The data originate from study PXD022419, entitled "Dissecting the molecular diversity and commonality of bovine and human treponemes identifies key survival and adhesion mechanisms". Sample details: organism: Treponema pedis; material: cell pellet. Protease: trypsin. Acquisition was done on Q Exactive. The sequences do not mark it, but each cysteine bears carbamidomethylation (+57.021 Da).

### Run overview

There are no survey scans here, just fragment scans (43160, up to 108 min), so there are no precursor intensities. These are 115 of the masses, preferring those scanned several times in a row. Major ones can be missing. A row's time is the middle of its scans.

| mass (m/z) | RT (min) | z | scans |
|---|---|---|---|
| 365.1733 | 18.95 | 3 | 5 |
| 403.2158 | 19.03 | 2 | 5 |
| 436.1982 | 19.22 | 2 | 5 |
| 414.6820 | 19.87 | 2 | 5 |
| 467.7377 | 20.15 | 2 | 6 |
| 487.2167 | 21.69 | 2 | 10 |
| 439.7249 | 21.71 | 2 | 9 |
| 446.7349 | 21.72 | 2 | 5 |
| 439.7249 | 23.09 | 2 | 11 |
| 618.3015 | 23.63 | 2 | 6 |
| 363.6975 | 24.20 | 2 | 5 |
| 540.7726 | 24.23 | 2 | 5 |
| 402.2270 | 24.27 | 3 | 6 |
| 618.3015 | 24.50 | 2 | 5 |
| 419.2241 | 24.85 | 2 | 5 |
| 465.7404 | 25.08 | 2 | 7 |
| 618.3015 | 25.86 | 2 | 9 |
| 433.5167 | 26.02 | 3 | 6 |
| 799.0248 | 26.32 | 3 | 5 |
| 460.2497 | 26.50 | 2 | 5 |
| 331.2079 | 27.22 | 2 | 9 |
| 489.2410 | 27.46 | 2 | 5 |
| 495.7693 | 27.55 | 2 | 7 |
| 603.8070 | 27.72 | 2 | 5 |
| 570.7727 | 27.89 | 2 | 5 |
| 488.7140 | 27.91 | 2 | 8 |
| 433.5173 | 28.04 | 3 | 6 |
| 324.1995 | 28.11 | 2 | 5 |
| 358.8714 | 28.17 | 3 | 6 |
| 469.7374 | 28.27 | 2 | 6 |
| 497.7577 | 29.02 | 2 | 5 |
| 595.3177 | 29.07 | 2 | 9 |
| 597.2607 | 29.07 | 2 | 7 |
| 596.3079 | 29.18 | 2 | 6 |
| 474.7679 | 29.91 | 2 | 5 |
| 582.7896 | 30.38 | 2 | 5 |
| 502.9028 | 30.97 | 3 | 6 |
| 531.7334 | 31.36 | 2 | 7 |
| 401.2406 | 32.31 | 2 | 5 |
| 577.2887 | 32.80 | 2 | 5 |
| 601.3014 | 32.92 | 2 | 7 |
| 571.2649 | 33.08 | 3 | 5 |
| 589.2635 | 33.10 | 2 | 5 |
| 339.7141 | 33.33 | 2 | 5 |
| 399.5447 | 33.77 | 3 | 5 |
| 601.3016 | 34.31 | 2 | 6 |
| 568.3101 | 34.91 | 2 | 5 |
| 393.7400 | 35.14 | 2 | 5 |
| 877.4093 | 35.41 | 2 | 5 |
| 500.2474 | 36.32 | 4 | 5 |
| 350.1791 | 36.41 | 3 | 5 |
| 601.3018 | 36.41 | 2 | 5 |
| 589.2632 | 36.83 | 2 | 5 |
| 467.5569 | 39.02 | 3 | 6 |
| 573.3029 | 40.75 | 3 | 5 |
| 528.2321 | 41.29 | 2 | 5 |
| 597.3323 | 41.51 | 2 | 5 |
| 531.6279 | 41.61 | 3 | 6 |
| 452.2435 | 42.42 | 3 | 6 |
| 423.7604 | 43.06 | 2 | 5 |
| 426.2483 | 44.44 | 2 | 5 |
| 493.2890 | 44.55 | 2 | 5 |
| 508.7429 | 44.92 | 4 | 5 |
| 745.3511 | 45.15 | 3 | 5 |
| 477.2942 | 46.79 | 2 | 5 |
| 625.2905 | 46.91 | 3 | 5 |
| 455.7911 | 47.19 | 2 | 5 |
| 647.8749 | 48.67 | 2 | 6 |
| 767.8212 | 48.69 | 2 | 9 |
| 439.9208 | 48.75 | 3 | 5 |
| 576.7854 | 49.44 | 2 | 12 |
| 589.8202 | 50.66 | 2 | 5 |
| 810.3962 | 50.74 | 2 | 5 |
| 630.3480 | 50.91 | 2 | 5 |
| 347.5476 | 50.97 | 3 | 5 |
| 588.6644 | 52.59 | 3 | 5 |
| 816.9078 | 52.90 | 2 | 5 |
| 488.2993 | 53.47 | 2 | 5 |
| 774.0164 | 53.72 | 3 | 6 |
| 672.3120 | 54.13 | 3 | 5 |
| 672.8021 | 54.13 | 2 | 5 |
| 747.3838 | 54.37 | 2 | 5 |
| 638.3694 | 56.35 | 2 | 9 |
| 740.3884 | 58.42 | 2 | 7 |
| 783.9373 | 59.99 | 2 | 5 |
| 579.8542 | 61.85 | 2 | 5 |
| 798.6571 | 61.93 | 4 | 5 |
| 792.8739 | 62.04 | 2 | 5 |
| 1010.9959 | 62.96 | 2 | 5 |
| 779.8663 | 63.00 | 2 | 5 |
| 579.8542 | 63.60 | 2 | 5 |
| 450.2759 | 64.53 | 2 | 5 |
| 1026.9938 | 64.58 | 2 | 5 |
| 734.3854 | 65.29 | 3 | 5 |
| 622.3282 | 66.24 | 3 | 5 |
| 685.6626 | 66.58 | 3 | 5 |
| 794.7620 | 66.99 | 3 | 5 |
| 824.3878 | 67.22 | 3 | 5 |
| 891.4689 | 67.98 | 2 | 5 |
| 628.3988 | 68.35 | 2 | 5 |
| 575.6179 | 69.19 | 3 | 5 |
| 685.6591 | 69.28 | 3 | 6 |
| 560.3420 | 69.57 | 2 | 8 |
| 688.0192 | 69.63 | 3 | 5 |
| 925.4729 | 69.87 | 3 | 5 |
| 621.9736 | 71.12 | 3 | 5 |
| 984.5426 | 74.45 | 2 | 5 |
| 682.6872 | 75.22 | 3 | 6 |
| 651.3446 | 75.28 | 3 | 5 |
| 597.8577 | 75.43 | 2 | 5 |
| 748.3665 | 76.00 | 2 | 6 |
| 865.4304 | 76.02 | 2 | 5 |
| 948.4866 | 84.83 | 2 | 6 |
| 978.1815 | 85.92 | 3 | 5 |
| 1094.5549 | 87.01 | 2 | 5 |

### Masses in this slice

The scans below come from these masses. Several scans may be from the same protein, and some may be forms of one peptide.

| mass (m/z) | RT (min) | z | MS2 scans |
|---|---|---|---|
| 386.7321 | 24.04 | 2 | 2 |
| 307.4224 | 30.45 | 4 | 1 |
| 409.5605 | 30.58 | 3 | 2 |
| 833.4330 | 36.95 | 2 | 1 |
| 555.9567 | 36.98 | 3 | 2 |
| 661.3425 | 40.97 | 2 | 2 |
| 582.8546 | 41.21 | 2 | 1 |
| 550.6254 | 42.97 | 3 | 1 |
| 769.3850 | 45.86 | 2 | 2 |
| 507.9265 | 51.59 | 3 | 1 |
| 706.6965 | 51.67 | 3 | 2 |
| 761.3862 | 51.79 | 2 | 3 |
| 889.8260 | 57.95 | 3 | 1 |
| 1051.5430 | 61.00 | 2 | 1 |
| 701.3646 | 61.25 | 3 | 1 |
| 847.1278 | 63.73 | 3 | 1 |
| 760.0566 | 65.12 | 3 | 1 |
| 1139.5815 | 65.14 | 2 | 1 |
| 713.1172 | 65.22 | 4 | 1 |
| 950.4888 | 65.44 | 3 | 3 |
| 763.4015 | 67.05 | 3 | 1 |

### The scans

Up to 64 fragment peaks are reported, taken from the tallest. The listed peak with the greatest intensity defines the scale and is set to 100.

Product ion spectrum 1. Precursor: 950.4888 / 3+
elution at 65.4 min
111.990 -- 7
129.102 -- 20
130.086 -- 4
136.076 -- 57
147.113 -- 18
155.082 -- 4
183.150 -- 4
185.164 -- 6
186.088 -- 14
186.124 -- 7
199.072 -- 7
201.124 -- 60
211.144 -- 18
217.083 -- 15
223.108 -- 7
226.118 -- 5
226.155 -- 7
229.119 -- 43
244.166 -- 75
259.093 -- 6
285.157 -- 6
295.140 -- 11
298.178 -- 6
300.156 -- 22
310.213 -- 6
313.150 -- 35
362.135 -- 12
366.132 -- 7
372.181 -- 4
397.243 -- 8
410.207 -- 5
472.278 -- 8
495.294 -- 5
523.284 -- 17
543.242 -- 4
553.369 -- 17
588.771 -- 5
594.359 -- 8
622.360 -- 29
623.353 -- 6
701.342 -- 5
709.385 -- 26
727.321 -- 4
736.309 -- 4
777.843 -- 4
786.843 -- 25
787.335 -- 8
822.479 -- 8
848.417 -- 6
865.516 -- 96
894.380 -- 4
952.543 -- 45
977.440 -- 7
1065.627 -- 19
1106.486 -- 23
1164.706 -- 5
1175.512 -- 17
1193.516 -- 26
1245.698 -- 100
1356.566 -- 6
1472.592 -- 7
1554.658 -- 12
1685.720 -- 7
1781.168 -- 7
Suggested sequence: DLASGKEFEESYDTLVLSPGASPLVPK 0.99
Annotated peaks:
129.10	y(1)-H2O
130.09	y(1)-NH3
136.08	immonium Y
147.11	y(1)
155.08	int PG
183.15	int PL-CO
186.12	int GK
199.07	int ES-H2O
201.12	a(2)
211.14	int PL
217.08	int ES
226.12	int PGA
226.16	y(2)-H2O
229.12	b(2)
244.17	y(2)
259.09	int EE
298.18	int LSP
300.16	b(3)
310.21	int PLV
313.15	int SPGA
366.13	int SYD
397.24	int VLSP
523.28	int PGASPL
553.37	y(5)
701.34	b(7)
727.32	b(13)-H2O^2+
736.31	b(13)^2+
777.84	b(14)-H2O^2+
786.84	b(14)^2+
848.42	b(8)
865.52	y(9)
952.54	y(10)
977.44	b(9)
1065.63	y(11)
1106.49	b(10)
1164.71	y(12)
1175.51	b(11)-H2O
1193.52	b(11)
1554.66	b(14)-H2O

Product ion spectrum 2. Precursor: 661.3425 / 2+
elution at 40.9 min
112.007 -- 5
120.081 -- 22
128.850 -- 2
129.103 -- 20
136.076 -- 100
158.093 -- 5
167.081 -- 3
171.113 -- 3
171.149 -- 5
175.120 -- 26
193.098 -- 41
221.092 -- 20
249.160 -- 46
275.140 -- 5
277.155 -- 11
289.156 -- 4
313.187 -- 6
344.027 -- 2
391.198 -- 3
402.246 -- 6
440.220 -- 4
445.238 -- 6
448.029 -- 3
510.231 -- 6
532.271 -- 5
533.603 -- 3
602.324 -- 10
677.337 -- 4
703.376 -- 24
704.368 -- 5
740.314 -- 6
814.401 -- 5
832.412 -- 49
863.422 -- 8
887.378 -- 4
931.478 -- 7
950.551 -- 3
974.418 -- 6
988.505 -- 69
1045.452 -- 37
Suggested sequence: GYIGVETAENLR 0.99
Annotated peaks:
136.08	immonium Y
158.09	y(1)-NH3
171.11	int IG
175.12	y(1)
193.10	a(2)
221.09	b(2)
249.16	int YI-CO
277.16	int YI
391.20	b(4)
402.25	y(3)
602.32	y(5)
703.38	y(6)
814.40	y(7)-H2O
832.41	y(7)
931.48	y(8)
988.51	y(9)

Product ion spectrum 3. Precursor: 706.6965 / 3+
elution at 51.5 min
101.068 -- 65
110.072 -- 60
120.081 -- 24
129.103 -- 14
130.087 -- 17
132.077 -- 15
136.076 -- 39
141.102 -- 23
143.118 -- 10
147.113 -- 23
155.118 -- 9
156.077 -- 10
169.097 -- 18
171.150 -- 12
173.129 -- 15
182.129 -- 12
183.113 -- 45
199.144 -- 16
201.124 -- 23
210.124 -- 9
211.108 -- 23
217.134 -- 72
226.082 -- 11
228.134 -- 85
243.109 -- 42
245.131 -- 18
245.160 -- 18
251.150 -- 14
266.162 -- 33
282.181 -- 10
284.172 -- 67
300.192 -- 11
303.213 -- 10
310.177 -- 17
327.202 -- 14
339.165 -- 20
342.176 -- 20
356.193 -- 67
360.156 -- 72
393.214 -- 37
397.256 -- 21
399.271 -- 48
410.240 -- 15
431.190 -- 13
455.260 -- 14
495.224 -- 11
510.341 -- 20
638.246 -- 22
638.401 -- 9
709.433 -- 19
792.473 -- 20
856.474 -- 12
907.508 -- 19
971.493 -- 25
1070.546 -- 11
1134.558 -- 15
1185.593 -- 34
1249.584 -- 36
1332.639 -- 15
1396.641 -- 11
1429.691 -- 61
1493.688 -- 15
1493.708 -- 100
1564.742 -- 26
Suggested sequence: LNQVVAPFDYDM(ox)AQLLHK 0.99
Annotated peaks:
110.07	immonium H
120.08	immonium F
129.10	y(1)-H2O
130.09	y(1)-NH3
136.08	immonium Y
141.10	int AP-CO
147.11	y(1)
169.10	int AP
171.15	int VV-CO
199.14	int VV
210.12	b(2)-H2O
211.11	b(2)-NH3
217.13	int PF-CO
228.13	b(2)
243.11	int NQ
245.13	int PF
251.15	int LH
266.16	y(2)-H2O
284.17	y(2)
327.20	int QVV
339.17	b(3)-NH3
342.18	int NQV
356.19	b(3)
360.16	int PFD
397.26	y(3)
431.19	int APFD
455.26	b(4)
510.34	y(4)
638.25	int PFDYD
638.40	y(5)
709.43	y(6)
792.47	y(7)-CH4SO
856.47	y(7)
971.49	y(8)
1134.56	y(9)
1185.59	y(10)-CH4SO
1249.58	y(10)
1396.64	y(11)
1493.71	y(12)
1564.74	y(13)

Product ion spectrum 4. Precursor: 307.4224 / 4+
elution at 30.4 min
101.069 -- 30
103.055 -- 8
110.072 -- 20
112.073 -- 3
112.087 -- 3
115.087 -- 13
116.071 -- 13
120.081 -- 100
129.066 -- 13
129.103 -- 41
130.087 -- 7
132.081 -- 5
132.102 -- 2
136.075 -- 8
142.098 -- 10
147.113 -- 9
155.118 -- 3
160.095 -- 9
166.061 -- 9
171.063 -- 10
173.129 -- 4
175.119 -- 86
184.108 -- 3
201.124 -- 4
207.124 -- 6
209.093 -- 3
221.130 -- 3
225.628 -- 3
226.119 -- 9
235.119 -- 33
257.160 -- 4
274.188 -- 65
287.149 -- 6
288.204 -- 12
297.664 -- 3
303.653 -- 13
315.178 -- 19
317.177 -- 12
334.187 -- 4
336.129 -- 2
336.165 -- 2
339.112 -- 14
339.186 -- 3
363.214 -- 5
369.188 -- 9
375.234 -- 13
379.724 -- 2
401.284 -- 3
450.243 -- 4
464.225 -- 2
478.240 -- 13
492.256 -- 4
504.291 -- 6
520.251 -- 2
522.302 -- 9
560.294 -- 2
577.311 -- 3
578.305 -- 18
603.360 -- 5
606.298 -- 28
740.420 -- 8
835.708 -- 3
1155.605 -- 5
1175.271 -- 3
Suggested sequence: GADKPHVFTVR 0.99
Annotated peaks:
101.07	a(2)
110.07	immonium H
112.09	immonium R-NH3
120.08	immonium F
129.07	b(2)
173.13	int TV-CO
175.12	y(1)
201.12	int TV
226.12	b(5)-H2O^2+
235.12	b(5)^2+
257.16	y(2)-NH3
274.19	y(2)
303.65	b(6)^2+
334.19	int PHV
363.21	int KPH
375.23	y(3)
379.72	y(6)^2+
478.24	int DKPH
504.29	y(4)-H2O
522.30	y(4)
578.31	a(6)
603.36	y(5)-H2O
606.30	b(6)
740.42	y(6)-H2O

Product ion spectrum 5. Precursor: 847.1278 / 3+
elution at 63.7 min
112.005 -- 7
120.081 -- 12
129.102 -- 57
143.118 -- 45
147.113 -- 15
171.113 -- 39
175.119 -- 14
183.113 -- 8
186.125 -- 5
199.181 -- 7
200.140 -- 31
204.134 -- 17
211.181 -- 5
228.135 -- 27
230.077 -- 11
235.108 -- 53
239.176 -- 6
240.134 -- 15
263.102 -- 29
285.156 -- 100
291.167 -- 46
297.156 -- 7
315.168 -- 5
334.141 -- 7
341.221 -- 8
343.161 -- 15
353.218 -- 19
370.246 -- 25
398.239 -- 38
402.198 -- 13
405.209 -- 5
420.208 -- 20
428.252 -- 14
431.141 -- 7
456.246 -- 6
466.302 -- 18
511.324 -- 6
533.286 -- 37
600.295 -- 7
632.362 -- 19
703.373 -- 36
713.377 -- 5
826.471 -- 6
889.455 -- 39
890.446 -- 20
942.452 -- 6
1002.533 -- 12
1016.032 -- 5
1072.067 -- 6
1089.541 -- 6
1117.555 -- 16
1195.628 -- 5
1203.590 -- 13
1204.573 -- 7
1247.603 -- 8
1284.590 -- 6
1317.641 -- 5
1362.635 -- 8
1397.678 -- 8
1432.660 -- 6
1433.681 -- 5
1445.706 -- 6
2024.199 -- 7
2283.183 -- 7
Suggested sequence: GLNLILGDGIKEINDDNIVLESGK 0.99
Annotated peaks:
129.10	y(1)-H2O
143.12	a(2)
147.11	y(1)
171.11	b(2)
186.13	y(2)-H2O
200.14	int LN-CO
204.13	y(2)
228.14	int LN
230.08	int ND
285.16	b(3)
291.17	y(3)
341.22	int LNL
343.16	int IND
370.25	a(4)
398.24	b(4)
402.20	y(4)-H2O
420.21	y(4)
428.25	int GIKE
511.32	b(5)
533.29	y(5)
632.36	y(6)
889.46	b(17)-NH3^2+
1089.54	y(10)
1203.59	y(11)
1445.71	y(13)
Another precursor seems to contribute: DFADEDIWGIQTER, charge 2, m/z 847.89; its peaks: y(1) 175.12, b(2) 263.10, b(3) 334.14, y(3) 405.21, y(6) 703.37, y(8) 1002.53

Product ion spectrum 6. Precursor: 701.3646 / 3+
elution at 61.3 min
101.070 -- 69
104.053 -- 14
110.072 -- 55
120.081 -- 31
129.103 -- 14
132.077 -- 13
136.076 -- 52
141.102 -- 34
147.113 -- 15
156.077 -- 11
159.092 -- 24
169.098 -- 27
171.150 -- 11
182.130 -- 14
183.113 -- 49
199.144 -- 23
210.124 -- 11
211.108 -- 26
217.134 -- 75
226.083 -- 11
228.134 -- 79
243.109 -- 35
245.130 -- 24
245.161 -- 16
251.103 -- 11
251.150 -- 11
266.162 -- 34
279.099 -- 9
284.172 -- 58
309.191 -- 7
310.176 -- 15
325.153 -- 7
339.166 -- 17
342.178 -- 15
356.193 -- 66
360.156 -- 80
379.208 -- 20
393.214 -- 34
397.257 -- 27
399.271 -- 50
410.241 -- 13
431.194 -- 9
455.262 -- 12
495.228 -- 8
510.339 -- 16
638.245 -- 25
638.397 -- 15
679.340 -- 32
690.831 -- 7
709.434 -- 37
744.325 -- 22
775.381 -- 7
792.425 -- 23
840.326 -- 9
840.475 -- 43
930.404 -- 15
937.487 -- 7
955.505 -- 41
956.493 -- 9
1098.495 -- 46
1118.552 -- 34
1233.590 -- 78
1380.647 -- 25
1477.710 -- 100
Against scan 3, this peptide measures about 16.00 Da lighter. Recurring here: that scan's b(3), b(4), y(1), y(2), y(3), y(4), y(5) and y(6). Shifted by that mass: scan 3's y(7) to 840.48, y(8) to 955.51, y(9) to 1118.55, y(10) to 1233.59, y(11) to 1380.65.
Suggested sequence: LNQVVAPFDYDMAQLLHK 0.99
Annotated peaks:
101.07	immonium Q
104.05	immonium M
110.07	immonium H
120.08	immonium F
129.10	y(1)-H2O
136.08	immonium Y
141.10	int AP-CO
147.11	y(1)
169.10	int AP
171.15	int VV-CO
199.14	int VV
210.12	b(2)-H2O
211.11	b(2)-NH3
217.13	int PF-CO
228.13	b(2)
243.11	int NQ
245.13	int PF
251.10	int DY-CO
251.15	int LH
266.16	y(2)-H2O
279.10	int DY
284.17	y(2)
339.17	b(3)-NH3
342.18	int NQV
356.19	b(3)
360.16	int PFD
397.26	y(3)
431.19	int APFD
455.26	b(4)
510.34	y(4)
638.25	int PFDYD
638.40	y(5)
690.83	y(11)^2+
709.43	y(6)
840.48	y(7)
937.49	y(8)-H2O
955.51	y(8)
1118.55	y(9)
1233.59	y(10)
1380.65	y(11)
1477.71	y(12)

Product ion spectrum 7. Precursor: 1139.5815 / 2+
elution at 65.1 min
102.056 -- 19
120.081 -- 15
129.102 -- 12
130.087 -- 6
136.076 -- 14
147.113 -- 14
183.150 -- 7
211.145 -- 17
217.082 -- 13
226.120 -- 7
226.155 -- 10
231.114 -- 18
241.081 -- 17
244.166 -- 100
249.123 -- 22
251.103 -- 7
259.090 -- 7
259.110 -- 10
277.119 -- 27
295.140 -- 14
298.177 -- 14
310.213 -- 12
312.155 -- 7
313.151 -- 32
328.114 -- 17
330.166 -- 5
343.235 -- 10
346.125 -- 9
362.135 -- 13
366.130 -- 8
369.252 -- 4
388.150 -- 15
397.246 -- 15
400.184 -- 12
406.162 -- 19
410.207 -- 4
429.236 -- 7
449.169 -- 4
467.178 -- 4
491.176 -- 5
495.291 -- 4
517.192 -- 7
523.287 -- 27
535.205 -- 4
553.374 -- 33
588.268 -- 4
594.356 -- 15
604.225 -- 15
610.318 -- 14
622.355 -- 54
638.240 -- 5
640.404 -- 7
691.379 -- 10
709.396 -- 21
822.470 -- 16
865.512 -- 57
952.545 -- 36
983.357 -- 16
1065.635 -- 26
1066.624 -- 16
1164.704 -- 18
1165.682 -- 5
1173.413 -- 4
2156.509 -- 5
Compared with scan 1, this peptide measures about 571.30 Da lighter. The peaks in common include scan 1's y(1), y(2), y(5), y(9), y(10), y(11) and y(12). Shifted by that mass: that scan's b(8) to 277.12 (b(2) here).
Suggested sequence: EFEESYDTLVLSPGASPLVPK 0.99
Annotated peaks:
102.06	a(1)
120.08	immonium F
129.10	y(1)-H2O
130.09	y(1)-NH3
136.08	immonium Y
147.11	y(1)
183.15	int PL-CO
211.15	int PL
217.08	int ES
226.12	int PGA
226.16	y(2)-H2O
244.17	y(2)
249.12	a(2)
251.10	int SY
259.11	b(2)-H2O
277.12	b(2)
298.18	int LSP
310.21	int PLV
312.16	int DTL-H2O
313.15	int SPGA
328.11	int EES-H2O
330.17	int DTL
343.24	y(3)
346.13	int EES
366.13	int SYD
388.15	b(3)-H2O
397.25	int VLSP
406.16	b(3)
410.21	int PGASP
429.24	int DTLV
467.18	int SYDT
517.19	b(4)-H2O
523.29	int PGASPL
535.21	b(4)
553.37	y(5)
604.23	b(5)-H2O
640.40	y(6)
865.51	y(9)
952.55	y(10)
983.36	b(8)-H2O
1065.64	y(11)
1164.70	y(12)

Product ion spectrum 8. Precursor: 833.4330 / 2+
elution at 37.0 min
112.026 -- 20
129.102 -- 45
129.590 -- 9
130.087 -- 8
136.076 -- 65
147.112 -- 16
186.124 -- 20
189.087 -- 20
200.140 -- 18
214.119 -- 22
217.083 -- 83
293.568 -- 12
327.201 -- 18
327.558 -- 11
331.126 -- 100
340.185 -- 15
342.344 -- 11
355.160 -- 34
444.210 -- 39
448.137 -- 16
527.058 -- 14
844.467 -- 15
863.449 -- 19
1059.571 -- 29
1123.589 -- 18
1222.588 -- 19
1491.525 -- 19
Suggested sequence: SENLVLM(ox)SPEQFKK 0.90
Annotated peaks:
129.10	y(1)-H2O
130.09	y(1)-NH3
147.11	y(1)
189.09	a(2)
217.08	b(2)
327.20	int NLV
331.13	b(3)
355.16	int PEQ
444.21	b(4)
1123.59	y(9)

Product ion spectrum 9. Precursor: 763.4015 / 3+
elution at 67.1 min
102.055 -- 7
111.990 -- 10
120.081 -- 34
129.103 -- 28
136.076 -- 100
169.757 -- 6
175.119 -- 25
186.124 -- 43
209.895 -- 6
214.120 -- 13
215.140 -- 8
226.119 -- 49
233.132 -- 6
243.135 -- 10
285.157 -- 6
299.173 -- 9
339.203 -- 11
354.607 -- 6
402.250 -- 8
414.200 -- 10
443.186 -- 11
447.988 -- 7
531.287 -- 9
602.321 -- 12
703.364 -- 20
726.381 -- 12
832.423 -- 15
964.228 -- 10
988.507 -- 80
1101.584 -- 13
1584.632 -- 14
Compared with scan 2, this peptide measures about 966.51 Da heavier. The peaks in common include scan 2's y(1), y(3), y(5), y(6), y(7) and y(9).
Suggested sequence: NVNDIAVIGAGYIGVETAENLR 0.99
Annotated peaks:
102.06	immonium E
136.08	immonium Y
175.12	y(1)
186.12	a(2)
214.12	b(2)
299.17	int IGAG
402.25	y(3)
414.20	int NDIA
443.19	b(4)
531.29	y(4)
602.32	y(5)
703.36	y(6)
726.38	b(7)
832.42	y(7)
988.51	y(9)
1101.58	y(10)

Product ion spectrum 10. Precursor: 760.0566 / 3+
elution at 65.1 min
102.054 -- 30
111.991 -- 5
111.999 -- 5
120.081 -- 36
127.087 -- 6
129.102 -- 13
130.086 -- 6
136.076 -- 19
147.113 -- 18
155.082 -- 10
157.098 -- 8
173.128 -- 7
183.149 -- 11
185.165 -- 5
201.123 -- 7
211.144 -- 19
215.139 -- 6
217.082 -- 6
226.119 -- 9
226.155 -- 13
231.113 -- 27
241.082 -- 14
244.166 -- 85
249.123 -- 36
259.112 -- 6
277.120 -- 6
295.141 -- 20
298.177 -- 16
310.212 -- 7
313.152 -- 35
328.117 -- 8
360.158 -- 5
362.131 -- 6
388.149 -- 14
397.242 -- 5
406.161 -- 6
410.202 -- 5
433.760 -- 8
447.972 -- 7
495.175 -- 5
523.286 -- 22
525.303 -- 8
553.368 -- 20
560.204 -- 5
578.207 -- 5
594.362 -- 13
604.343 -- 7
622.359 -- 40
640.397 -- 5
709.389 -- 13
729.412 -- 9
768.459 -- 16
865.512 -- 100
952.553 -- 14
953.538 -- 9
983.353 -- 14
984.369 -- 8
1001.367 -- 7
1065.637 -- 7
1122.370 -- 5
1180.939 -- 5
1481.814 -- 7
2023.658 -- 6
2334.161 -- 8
The same neutral mass as scan 7, at another charge and at about the same time. Shared peaks include scan 7's b(3), y(1), y(2), y(5), y(6), y(9), y(10) and y(11).
Suggested sequence: EFEESYDTLVLSPGASPLVPK 0.99
Annotated peaks:
102.05	a(1)
120.08	immonium F
127.09	int PG-CO
129.10	y(1)-H2O
130.09	y(1)-NH3
136.08	immonium Y
147.11	y(1)
155.08	int PG
173.13	int LS-CO
183.15	int PL-CO
201.12	int LS
211.14	int PL
215.14	int TL
217.08	int ES
226.12	int PGA
226.16	y(2)-H2O
244.17	y(2)
249.12	a(2)
259.11	b(2)-H2O
277.12	b(2)
298.18	int LSP
310.21	int PLV
313.15	int SPGA
388.15	b(3)-H2O
397.24	int VLSP
406.16	b(3)
410.20	int PGASP
495.18	int ESYD
523.29	int PGASPL
553.37	y(5)
640.40	y(6)
768.46	y(8)
865.51	y(9)
952.55	y(10)
983.35	b(8)-H2O
1001.37	b(8)
1065.64	y(11)

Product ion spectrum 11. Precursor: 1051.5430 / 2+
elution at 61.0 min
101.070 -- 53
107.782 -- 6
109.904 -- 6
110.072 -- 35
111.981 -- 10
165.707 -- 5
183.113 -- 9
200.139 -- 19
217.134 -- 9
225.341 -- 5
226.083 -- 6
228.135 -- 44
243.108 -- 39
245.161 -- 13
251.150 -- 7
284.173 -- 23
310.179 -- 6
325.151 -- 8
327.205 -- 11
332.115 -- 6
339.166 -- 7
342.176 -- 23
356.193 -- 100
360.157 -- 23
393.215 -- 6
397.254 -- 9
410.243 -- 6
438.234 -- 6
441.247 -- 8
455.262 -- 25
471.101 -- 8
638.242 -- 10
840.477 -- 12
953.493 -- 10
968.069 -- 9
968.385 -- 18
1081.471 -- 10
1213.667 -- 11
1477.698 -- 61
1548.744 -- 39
Same neutral mass as scan 6, in a different charge state and at about the same time. The peaks in common include scan 6's b(2), b(3), b(4), y(2), y(3), y(7) and y(12).
Suggested sequence: LNQVVAPFDYDMAQLLHK 0.90
Annotated peaks:
101.07	immonium Q
110.07	immonium H
200.14	a(2)
228.14	b(2)
243.11	int NQ
251.15	int LH
284.17	y(2)
327.21	int QVV
339.17	b(3)-NH3
342.18	int NQV
356.19	b(3)
360.16	int PFD
397.25	y(3)
438.23	b(4)-NH3
441.25	int NQVV
455.26	b(4)
638.24	int PFDYD
840.48	y(7)
1477.70	y(12)
1548.74	y(13)

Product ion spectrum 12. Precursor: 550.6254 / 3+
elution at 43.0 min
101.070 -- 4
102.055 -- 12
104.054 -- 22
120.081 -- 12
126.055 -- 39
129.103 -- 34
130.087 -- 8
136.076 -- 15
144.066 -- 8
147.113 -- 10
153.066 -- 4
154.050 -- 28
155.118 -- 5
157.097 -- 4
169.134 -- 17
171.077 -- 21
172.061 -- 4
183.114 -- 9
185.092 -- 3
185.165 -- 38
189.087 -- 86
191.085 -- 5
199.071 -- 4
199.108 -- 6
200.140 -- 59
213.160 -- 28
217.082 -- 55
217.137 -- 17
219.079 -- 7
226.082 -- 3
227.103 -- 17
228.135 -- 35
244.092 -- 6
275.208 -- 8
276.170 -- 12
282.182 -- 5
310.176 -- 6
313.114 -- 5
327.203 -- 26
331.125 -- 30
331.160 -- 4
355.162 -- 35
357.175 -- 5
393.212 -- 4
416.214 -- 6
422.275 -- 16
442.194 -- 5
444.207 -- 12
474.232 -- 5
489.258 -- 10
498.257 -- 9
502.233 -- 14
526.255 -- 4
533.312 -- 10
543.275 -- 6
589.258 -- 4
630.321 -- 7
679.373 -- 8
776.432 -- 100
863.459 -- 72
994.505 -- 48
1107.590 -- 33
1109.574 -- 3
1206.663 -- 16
Relative to scan 8, this peptide measures about 16.00 Da lighter. Recurring here: scan 8's b(2), b(3), b(4) and y(1). Shifted by that mass: scan 8's y(9) to 1107.59.
Suggested sequence: SENLVLMSPEQFKK 0.99
Annotated peaks:
101.07	immonium Q
102.06	immonium E
104.05	immonium M
120.08	immonium F
129.10	y(1)-H2O
130.09	y(1)-NH3
147.11	y(1)
157.10	int SP-CO
185.09	int SP
185.17	int LV-CO
189.09	a(2)
191.09	int MS-CO
199.07	b(2)-H2O
199.11	int PE-CO
200.14	int NL-CO
213.16	int LV
217.08	b(2)
219.08	int MS
226.08	int EN-H2O
227.10	int PE
228.14	int NL
244.09	int EN
275.21	y(2)
276.17	int FK
313.11	b(3)-H2O
327.20	int NLV
331.13	b(3)
355.16	int PEQ
357.18	int ENL
416.21	a(4)
422.28	y(3)
442.19	int SPEQ
444.21	b(4)
502.23	int PEQF
526.26	b(5)-NH3
533.31	y(4)-NH3
543.28	b(5)
630.32	int PEQFK
679.37	y(5)
776.43	y(6)
863.46	y(7)
994.51	y(8)
1107.59	y(9)
1206.66	y(10)

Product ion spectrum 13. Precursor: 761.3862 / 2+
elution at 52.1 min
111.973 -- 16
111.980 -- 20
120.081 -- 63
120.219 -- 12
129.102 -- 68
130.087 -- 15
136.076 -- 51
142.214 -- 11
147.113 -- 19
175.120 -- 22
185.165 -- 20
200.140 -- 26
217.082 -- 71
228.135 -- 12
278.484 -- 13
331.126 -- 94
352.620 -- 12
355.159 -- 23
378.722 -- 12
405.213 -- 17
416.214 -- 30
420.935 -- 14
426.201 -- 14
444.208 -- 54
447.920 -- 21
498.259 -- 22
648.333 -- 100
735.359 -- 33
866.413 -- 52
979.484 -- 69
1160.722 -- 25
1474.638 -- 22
Against scan 12, the neutral mass is about 128.10 Da lighter. The peaks in common include scan 12's b(2), b(3), b(4) and y(1). Moved by the same mass: that scan's y(6) to 648.33 (y(5) here), y(7) to 735.36 (y(6) here), y(8) to 866.41 (y(7) here), y(9) to 979.48 (y(8) here).
Suggested sequence: SENLVLMSPEQFK 0.99
Annotated peaks:
120.08	immonium F
129.10	y(1)-H2O
130.09	y(1)-NH3
147.11	y(1)
200.14	int NL-CO
217.08	b(2)
228.14	int NL
331.13	b(3)
355.16	int PEQ
405.21	y(3)-NH3
416.21	a(4)
426.20	b(4)-H2O
444.21	b(4)
648.33	y(5)
735.36	y(6)
866.41	y(7)
979.48	y(8)

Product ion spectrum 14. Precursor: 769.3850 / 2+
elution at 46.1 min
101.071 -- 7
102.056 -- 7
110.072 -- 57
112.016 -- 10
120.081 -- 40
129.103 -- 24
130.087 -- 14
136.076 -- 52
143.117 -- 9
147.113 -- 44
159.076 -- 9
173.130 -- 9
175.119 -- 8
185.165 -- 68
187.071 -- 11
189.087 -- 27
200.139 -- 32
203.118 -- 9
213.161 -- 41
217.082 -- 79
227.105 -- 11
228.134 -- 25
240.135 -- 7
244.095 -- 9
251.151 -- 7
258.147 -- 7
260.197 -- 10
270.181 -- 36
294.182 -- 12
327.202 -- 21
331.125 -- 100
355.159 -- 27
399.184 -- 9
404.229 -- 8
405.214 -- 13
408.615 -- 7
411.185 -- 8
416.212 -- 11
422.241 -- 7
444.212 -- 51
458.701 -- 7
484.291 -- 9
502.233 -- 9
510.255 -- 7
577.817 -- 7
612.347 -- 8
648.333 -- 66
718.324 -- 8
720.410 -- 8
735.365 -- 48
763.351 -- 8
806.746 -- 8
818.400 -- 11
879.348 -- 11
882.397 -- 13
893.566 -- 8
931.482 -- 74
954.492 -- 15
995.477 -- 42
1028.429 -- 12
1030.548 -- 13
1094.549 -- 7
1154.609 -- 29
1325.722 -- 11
Against scan 13, this peptide measures about 16.00 Da heavier. The peaks in common include that scan's b(2), b(3), b(4), y(1), y(5) and y(6). Moved by the same mass: that scan's y(7) to 882.40, y(8) to 995.48.
Suggested sequence: SENLVLM(ox)SPEQFK 0.99
Annotated peaks:
101.07	immonium Q
102.06	immonium E
120.08	immonium F
129.10	y(1)-H2O
130.09	y(1)-NH3
147.11	y(1)
189.09	a(2)
200.14	int NL-CO
217.08	b(2)
227.11	int PE
228.13	int NL
244.10	int EN
294.18	y(2)
327.20	int NLV
331.13	b(3)
355.16	int PEQ
404.23	y(3)-H2O
405.21	y(3)-NH3
416.21	a(4)
422.24	y(3)
444.21	b(4)
502.23	int PEQF
648.33	y(5)
735.37	y(6)
818.40	y(7)-CH4SO
882.40	y(7)
931.48	y(8)-CH4SO
995.48	y(8)
1094.55	y(9)
Another precursor seems to contribute: LVGLSIDQVQSHLK, charge 2, m/z 768.94; its peaks: b(2) 213.16, y(2) 260.20, b(3) 270.18, y(4) 484.29, y(5) 612.35, y(10) 1154.61

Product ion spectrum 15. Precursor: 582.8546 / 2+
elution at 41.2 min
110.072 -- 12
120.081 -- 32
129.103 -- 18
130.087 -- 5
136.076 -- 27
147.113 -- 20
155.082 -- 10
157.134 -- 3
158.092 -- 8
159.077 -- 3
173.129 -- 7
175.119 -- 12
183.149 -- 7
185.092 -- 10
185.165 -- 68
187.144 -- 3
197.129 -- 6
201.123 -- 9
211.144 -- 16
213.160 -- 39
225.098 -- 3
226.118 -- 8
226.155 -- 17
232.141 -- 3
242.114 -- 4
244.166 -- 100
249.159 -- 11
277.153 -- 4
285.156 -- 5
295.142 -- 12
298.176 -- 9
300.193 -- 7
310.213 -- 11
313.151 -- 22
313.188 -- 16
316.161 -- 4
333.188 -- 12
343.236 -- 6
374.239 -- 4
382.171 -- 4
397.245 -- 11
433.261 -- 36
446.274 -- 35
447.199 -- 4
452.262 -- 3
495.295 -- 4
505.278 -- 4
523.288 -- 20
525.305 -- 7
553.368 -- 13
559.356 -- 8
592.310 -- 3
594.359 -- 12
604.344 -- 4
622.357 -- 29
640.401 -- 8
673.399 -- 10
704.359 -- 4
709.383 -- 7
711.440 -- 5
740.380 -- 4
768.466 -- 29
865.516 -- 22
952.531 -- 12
Against scan 10, this peptide measures about 1113.45 Da lighter. The peaks in common include scan 10's y(1), y(2), y(5), y(6), y(8) and y(9).
Suggested sequence: VLSPGASPLVPK 0.99
Annotated peaks:
129.10	y(1)-H2O
130.09	y(1)-NH3
147.11	y(1)
155.08	int PG
159.08	int AS
173.13	int LS-CO
183.15	int PL-CO
185.09	int SP
185.17	a(2)
197.13	int VP
201.12	int LS
211.14	int PL
213.16	b(2)
226.12	int PGA
226.16	y(2)-H2O
242.11	int SPG
244.17	y(2)
298.18	int LSP
300.19	b(3)
310.21	int PLV
313.15	int SPGA
343.24	y(3)
397.25	b(4)
433.26	y(9)^2+
523.29	int PGASPL
525.31	b(6)
553.37	y(5)
640.40	y(6)
709.38	b(8)
711.44	y(7)
768.47	y(8)
865.52	y(9)

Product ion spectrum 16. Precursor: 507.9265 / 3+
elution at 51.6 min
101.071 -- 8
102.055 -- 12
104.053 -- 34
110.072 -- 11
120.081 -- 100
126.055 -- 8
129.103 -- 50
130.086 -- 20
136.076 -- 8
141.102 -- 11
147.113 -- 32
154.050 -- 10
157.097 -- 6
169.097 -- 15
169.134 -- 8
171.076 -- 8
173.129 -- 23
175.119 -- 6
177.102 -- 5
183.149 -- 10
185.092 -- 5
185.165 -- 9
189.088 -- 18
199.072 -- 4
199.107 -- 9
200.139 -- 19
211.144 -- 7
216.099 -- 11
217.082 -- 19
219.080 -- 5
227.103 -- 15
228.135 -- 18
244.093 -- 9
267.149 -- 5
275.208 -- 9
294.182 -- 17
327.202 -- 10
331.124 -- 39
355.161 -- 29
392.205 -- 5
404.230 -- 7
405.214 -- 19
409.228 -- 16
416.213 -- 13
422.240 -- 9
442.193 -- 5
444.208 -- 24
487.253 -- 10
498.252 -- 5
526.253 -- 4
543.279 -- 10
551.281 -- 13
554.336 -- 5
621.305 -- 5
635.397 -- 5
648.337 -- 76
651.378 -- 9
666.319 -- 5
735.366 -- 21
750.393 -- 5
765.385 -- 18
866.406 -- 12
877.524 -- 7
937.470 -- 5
The same neutral mass as scan 13, at another charge. Shared peaks include that scan's b(2), b(3), b(4), y(1), y(5), y(6) and y(7).
Suggested sequence: SENLVLMSPEQFK 0.99
Annotated peaks:
101.07	immonium Q
102.06	immonium E
104.05	immonium M
120.08	immonium F
129.10	y(1)-H2O
130.09	y(1)-NH3
147.11	y(1)
157.10	int SP-CO
185.09	int SP
189.09	a(2)
199.07	b(2)-H2O
199.11	int PE-CO
200.14	int NL-CO
216.10	int EN-CO
217.08	b(2)
219.08	int MS
227.10	int PE
228.14	int NL
244.09	int EN
294.18	y(2)
327.20	int NLV
331.12	b(3)
355.16	int PEQ
404.23	y(3)-H2O
405.21	y(3)-NH3
422.24	y(3)
442.19	int SPEQ
444.21	b(4)
526.25	b(5)-NH3
543.28	b(5)
551.28	y(4)
648.34	y(5)
735.37	y(6)
866.41	y(7)
Another precursor seems to contribute: SLTNNIEILLPHR, charge 3, m/z 507.29; its peaks: y(1) 175.12, y(3) 409.23, b(4) 416.21, y(5) 635.40, y(7) 877.52

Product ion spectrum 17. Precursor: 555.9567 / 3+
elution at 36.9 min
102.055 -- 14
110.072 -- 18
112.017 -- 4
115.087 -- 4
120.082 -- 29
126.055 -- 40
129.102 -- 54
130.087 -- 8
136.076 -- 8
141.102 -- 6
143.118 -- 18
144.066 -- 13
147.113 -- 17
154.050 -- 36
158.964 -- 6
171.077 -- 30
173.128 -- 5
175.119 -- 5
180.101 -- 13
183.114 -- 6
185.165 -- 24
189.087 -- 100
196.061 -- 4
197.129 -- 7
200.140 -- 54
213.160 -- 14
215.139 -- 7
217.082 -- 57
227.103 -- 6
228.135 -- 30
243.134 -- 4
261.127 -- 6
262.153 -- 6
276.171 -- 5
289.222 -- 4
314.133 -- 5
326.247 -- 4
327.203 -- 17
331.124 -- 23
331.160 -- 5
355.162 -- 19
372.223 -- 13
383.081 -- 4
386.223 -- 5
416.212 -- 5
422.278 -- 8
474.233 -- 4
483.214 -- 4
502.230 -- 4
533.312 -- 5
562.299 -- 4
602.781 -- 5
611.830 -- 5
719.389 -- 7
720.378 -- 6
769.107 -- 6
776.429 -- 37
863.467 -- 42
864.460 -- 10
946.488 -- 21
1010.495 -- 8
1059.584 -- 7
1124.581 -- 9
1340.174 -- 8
Same neutral mass as scan 8, at another charge and at about the same time. The peaks in common include scan 8's b(2), b(3) and y(1).
Suggested sequence: SENLVLM(ox)SPEQFKK 0.99
Annotated peaks:
102.06	immonium E
120.08	immonium F
129.10	y(1)-H2O
130.09	y(1)-NH3
147.11	y(1)
189.09	a(2)
217.08	b(2)
314.13	int SPE
326.25	int LVL
327.20	int NLV
331.12	b(3)
355.16	int PEQ
422.28	y(3)
502.23	int PEQF
533.31	y(4)-NH3
562.30	y(9)^2+
611.83	y(10)^2+
776.43	y(6)
863.47	y(7)
1010.50	y(8)
1059.58	y(9)-CH4SO

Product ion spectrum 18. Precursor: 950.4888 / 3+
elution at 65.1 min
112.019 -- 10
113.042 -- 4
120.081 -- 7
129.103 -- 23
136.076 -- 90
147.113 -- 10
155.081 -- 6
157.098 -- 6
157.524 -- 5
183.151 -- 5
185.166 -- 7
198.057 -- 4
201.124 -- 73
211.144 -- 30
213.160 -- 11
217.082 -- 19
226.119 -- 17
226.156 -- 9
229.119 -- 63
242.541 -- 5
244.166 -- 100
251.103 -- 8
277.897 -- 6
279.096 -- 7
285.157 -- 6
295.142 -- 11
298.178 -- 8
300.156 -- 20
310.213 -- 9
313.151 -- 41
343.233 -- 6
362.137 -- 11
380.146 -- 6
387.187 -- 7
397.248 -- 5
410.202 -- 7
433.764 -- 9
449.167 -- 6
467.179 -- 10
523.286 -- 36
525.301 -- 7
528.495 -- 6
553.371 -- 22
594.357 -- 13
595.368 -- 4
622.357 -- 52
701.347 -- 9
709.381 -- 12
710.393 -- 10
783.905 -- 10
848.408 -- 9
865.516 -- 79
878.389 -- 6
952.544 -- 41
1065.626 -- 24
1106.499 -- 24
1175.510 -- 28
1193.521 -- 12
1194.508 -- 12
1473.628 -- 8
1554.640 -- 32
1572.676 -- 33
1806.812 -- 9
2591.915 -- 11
The same precursor as scan 1 and at about the same time. Shared peaks include that scan's b(10), b(11), y(1), y(2), y(5), y(9), y(10) and y(11).
Suggested sequence: DLASGKEFEESYDTLVLSPGASPLVPK 0.99
Annotated peaks:
120.08	immonium F
129.10	y(1)-H2O
136.08	immonium Y
147.11	y(1)
155.08	int PG
183.15	int PL-CO
185.17	int LV-CO
201.12	a(2)
211.14	int PL
213.16	int LV
217.08	int ES
226.12	int PGA
226.16	y(2)-H2O
229.12	b(2)
244.17	y(2)
251.10	int SY
279.10	int YD
298.18	int LSP
300.16	b(3)
310.21	int PLV
313.15	int SPGA
343.23	y(3)
362.14	int ESY-H2O
380.15	int ESY
387.19	b(4)
397.25	int VLSP
410.20	int PGASP
467.18	int SYDT
523.29	int PGASPL
553.37	y(5)
701.35	b(7)
848.41	b(8)
865.52	y(9)
952.54	y(10)
1065.63	y(11)
1106.50	b(10)
1175.51	b(11)-H2O
1193.52	b(11)
1554.64	b(14)-H2O
1572.68	b(14)

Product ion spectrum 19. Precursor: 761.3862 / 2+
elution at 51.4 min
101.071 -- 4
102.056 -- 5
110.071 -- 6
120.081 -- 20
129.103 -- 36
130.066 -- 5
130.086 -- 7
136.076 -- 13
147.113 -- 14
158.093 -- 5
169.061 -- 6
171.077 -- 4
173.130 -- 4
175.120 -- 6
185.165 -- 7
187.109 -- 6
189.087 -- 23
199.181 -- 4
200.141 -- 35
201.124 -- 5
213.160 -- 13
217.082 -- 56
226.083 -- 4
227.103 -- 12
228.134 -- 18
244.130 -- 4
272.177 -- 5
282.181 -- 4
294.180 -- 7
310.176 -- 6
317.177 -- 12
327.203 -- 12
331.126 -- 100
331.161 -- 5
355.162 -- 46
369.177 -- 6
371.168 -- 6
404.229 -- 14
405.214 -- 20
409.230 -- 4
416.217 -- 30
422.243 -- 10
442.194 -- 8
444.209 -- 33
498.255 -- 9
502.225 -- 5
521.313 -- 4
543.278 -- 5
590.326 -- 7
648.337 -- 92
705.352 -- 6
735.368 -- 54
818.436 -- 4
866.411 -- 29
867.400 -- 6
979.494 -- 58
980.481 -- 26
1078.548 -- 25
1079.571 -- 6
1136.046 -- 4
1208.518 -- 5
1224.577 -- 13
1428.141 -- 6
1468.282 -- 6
The same precursor as scan 13. The peaks in common include scan 13's b(2), b(3), b(4), y(1), y(5), y(6), y(7) and y(8).
Suggested sequence: SENLVLMSPEQFK 0.99
Annotated peaks:
101.07	immonium Q
102.06	immonium E
120.08	immonium F
129.10	y(1)-H2O
130.09	y(1)-NH3
147.11	y(1)
185.17	int LV-CO
189.09	a(2)
200.14	int NL-CO
213.16	int LV
217.08	b(2)
227.10	int PE
228.13	int NL
294.18	y(2)
327.20	int NLV
331.13	b(3)
355.16	int PEQ
404.23	y(3)-H2O
405.21	y(3)-NH3
416.22	a(4)
422.24	y(3)
442.19	int SPEQ
444.21	b(4)
543.28	b(5)
648.34	y(5)
735.37	y(6)
866.41	y(7)
979.49	y(8)

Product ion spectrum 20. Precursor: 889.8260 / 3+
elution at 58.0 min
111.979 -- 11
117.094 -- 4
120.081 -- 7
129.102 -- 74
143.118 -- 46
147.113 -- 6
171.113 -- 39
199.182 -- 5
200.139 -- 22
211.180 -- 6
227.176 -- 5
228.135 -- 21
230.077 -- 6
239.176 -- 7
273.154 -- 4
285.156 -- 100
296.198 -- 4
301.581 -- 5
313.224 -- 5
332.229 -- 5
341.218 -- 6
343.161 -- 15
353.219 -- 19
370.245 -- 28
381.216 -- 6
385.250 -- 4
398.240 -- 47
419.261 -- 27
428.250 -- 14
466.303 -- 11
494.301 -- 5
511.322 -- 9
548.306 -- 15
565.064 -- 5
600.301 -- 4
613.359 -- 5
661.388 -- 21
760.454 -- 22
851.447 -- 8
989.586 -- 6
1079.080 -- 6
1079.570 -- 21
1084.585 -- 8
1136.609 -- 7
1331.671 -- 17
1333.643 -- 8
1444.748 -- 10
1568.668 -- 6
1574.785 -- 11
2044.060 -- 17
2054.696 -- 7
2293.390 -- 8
Against scan 5, this peptide measures about 128.09 Da heavier. The peaks in common include that scan's b(2), b(3), b(4), b(5) and y(1). Moved by the same mass: that scan's y(2) to 332.23 (y(3) here), y(3) to 419.26 (y(4) here), y(4) to 548.31 (y(5) here), y(5) to 661.39 (y(6) here), y(6) to 760.45 (y(7) here).
Suggested sequence: GLNLILGDGIKEINDDNIVLESGKK 0.99
Annotated peaks:
129.10	y(1)-H2O
143.12	a(2)
147.11	y(1)
171.11	b(2)
199.18	int LI-CO
200.14	int LN-CO
227.18	int LI
228.14	int LN
230.08	int ND
273.15	int SGK
285.16	b(3)
332.23	y(3)
341.22	int LNL
343.16	int IND
370.25	a(4)
381.22	b(4)-NH3
398.24	b(4)
419.26	y(4)
428.25	int GIKE
494.30	y(9)^2+
511.32	b(5)
548.31	y(5)
661.39	y(6)
760.45	y(7)
851.45	y(15)^2+
1079.08	y(20)^2+
1084.59	y(10)-H2O
1331.67	y(12)
1444.75	y(13)
2044.06	y(19)

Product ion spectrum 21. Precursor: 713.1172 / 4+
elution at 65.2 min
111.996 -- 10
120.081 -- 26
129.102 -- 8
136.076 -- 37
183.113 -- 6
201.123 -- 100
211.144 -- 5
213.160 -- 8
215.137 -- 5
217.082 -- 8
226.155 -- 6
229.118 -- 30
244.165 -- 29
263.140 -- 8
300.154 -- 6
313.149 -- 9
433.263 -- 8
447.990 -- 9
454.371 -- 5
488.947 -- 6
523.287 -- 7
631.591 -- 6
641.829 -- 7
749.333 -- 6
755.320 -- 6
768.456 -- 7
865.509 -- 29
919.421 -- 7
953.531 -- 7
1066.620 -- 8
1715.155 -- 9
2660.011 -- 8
Same neutral mass as scan 1, at another charge and at about the same time. The peaks in common include scan 1's b(2), b(3), y(2) and y(9).
Suggested sequence: DLASGKEFEESYDTLVLSPGASPLVPK 0.60; else something unlisted 0.40
Annotated peaks:
120.08	immonium F
129.10	y(1)-H2O
136.08	immonium Y
201.12	a(2)
211.14	int PL
213.16	int LV
215.14	int TL
217.08	int ES
226.16	y(2)-H2O
229.12	b(2)
244.17	y(2)
300.15	b(3)
313.15	int SPGA
433.26	y(9)^2+
523.29	int PGASPL
768.46	y(8)
865.51	y(9)

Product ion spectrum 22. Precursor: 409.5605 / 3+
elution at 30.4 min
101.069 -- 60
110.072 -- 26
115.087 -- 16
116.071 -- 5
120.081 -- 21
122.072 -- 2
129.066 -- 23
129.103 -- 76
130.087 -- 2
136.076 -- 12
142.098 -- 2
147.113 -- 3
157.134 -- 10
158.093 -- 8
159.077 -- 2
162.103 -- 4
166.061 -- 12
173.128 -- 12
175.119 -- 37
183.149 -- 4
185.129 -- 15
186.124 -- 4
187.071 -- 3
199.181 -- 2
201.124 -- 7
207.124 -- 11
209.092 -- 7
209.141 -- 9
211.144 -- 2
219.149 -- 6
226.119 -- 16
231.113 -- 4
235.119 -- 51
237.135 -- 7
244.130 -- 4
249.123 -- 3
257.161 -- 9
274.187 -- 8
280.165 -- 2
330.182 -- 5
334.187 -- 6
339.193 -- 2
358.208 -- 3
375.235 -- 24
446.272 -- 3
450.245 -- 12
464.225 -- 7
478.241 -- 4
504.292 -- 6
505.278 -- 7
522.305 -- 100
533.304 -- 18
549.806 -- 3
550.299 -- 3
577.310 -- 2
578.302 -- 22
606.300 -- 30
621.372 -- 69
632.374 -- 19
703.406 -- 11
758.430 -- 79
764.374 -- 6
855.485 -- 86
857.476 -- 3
The same neutral mass as scan 4, in a different charge state and at about the same time. The peaks in common include that scan's b(2), b(6), y(1), y(2), y(3) and y(4).
Suggested sequence: GADKPHVFTVR 0.99
Annotated peaks:
110.07	immonium H
120.08	immonium F
129.07	b(2)
158.09	y(1)-NH3
159.08	int AD-CO
173.13	int TV-CO
175.12	y(1)
187.07	int AD
201.12	int TV
207.12	int PH-CO
209.14	int HV-CO
226.12	b(5)-H2O^2+
231.11	int FT-H2O
235.12	int PH
237.14	int HV
244.13	int DK
249.12	int FT
257.16	y(2)-NH3
274.19	y(2)
334.19	int PHV
358.21	y(3)-NH3
375.24	y(3)
478.24	int DKPH
504.29	y(4)-H2O
505.28	y(4)-NH3
522.31	y(4)
549.81	y(9)^2+
578.30	a(6)
606.30	b(6)
621.37	y(5)
758.43	y(6)
855.49	y(7)

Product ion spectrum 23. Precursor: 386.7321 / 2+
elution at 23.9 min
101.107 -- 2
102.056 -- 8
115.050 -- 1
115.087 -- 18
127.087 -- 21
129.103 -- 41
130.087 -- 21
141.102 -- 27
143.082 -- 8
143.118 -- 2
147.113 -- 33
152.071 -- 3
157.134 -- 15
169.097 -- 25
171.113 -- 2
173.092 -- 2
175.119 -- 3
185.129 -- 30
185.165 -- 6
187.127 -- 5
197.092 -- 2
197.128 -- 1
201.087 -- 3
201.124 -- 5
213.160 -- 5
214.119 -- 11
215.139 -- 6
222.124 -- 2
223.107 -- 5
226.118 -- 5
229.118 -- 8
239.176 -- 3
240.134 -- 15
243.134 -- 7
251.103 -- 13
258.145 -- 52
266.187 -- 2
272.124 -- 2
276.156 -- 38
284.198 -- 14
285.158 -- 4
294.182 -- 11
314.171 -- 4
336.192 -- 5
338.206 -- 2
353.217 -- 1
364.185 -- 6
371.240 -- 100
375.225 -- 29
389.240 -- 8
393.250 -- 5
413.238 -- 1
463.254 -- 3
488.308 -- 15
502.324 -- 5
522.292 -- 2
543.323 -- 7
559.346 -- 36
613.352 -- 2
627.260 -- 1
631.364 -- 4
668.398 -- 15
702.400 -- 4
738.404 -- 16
Suggested sequence: NVALVEK 0.99
Annotated peaks:
101.11	immonium K
102.06	immonium E
129.10	y(1)-H2O
130.09	y(1)-NH3
147.11	y(1)
197.09	b(2)-NH3
214.12	b(2)
258.15	y(2)-H2O
276.16	y(2)
284.20	int VAL
285.16	b(3)
375.23	y(3)
413.24	int ALVE
488.31	y(4)
559.35	y(5)

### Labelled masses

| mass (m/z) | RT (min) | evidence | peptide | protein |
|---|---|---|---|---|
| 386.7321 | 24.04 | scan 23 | NVALVEK | Coenzyme A disulfide reductase (S6A585) |
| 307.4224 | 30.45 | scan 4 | GADKPHVFTVR | Coenzyme A disulfide reductase (S6A585) |
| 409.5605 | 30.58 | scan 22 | GADKPHVFTVR | Coenzyme A disulfide reductase (S6A585) |
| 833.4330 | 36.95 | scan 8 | SENLVLM(ox)SPEQFKK | Coenzyme A disulfide reductase (S6A585) |
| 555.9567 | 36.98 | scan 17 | SENLVLM(ox)SPEQFKK | Coenzyme A disulfide reductase (S6A585) |
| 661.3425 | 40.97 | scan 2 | GYIGVETAENLR | Coenzyme A disulfide reductase (S6A585) |
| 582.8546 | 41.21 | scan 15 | VLSPGASPLVPK | Coenzyme A disulfide reductase (S6A585) |
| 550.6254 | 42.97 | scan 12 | SENLVLMSPEQFKK | Coenzyme A disulfide reductase (S6A585) |
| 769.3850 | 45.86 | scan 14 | SENLVLM(ox)SPEQFK | Coenzyme A disulfide reductase (S6A585) |
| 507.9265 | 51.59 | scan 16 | SENLVLMSPEQFK | Coenzyme A disulfide reductase (S6A585) |
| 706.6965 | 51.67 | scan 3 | LNQVVAPFDYDM(ox)AQLLHK | Coenzyme A disulfide reductase (S6A585) |
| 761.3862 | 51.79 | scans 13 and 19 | SENLVLMSPEQFK | Coenzyme A disulfide reductase (S6A585) |
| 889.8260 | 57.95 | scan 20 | GLNLILGDGIKEINDDNIVLESGKK | Coenzyme A disulfide reductase (S6A585) |
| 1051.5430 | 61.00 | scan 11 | LNQVVAPFDYDMAQLLHK | Coenzyme A disulfide reductase (S6A585) |
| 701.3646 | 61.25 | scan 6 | LNQVVAPFDYDMAQLLHK | Coenzyme A disulfide reductase (S6A585) |
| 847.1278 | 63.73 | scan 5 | GLNLILGDGIKEINDDNIVLESGK | Coenzyme A disulfide reductase (S6A585) |
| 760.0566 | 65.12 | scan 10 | EFEESYDTLVLSPGASPLVPK | Coenzyme A disulfide reductase (S6A585) |
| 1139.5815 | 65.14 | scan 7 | EFEESYDTLVLSPGASPLVPK | Coenzyme A disulfide reductase (S6A585) |
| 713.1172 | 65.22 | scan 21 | DLASGKEFEESYDTLVLSPGASPLVPK (uncertain) | Coenzyme A disulfide reductase (S6A585), if the peptide is right |
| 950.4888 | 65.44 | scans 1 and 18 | DLASGKEFEESYDTLVLSPGASPLVPK | Coenzyme A disulfide reductase (S6A585) |
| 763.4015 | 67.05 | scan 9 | NVNDIAVIGAGYIGVETAENLR | Coenzyme A disulfide reductase (S6A585) |

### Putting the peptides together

- Scans 1, 2, 3, 4, 5, 6, 7, 8, 9, 10, 11, 12, 13, 14, 15, 16, 17, 18, 19, 20, 22 and 23: 12 peptides of Coenzyme A disulfide reductase (TPE_2679, S6A585, Treponema pedis). These scans cover residues 57-70, 96-122, 126-136, 152-173, 178-202 and 208-232 of its 565 residues. Scan 21 may belong here too.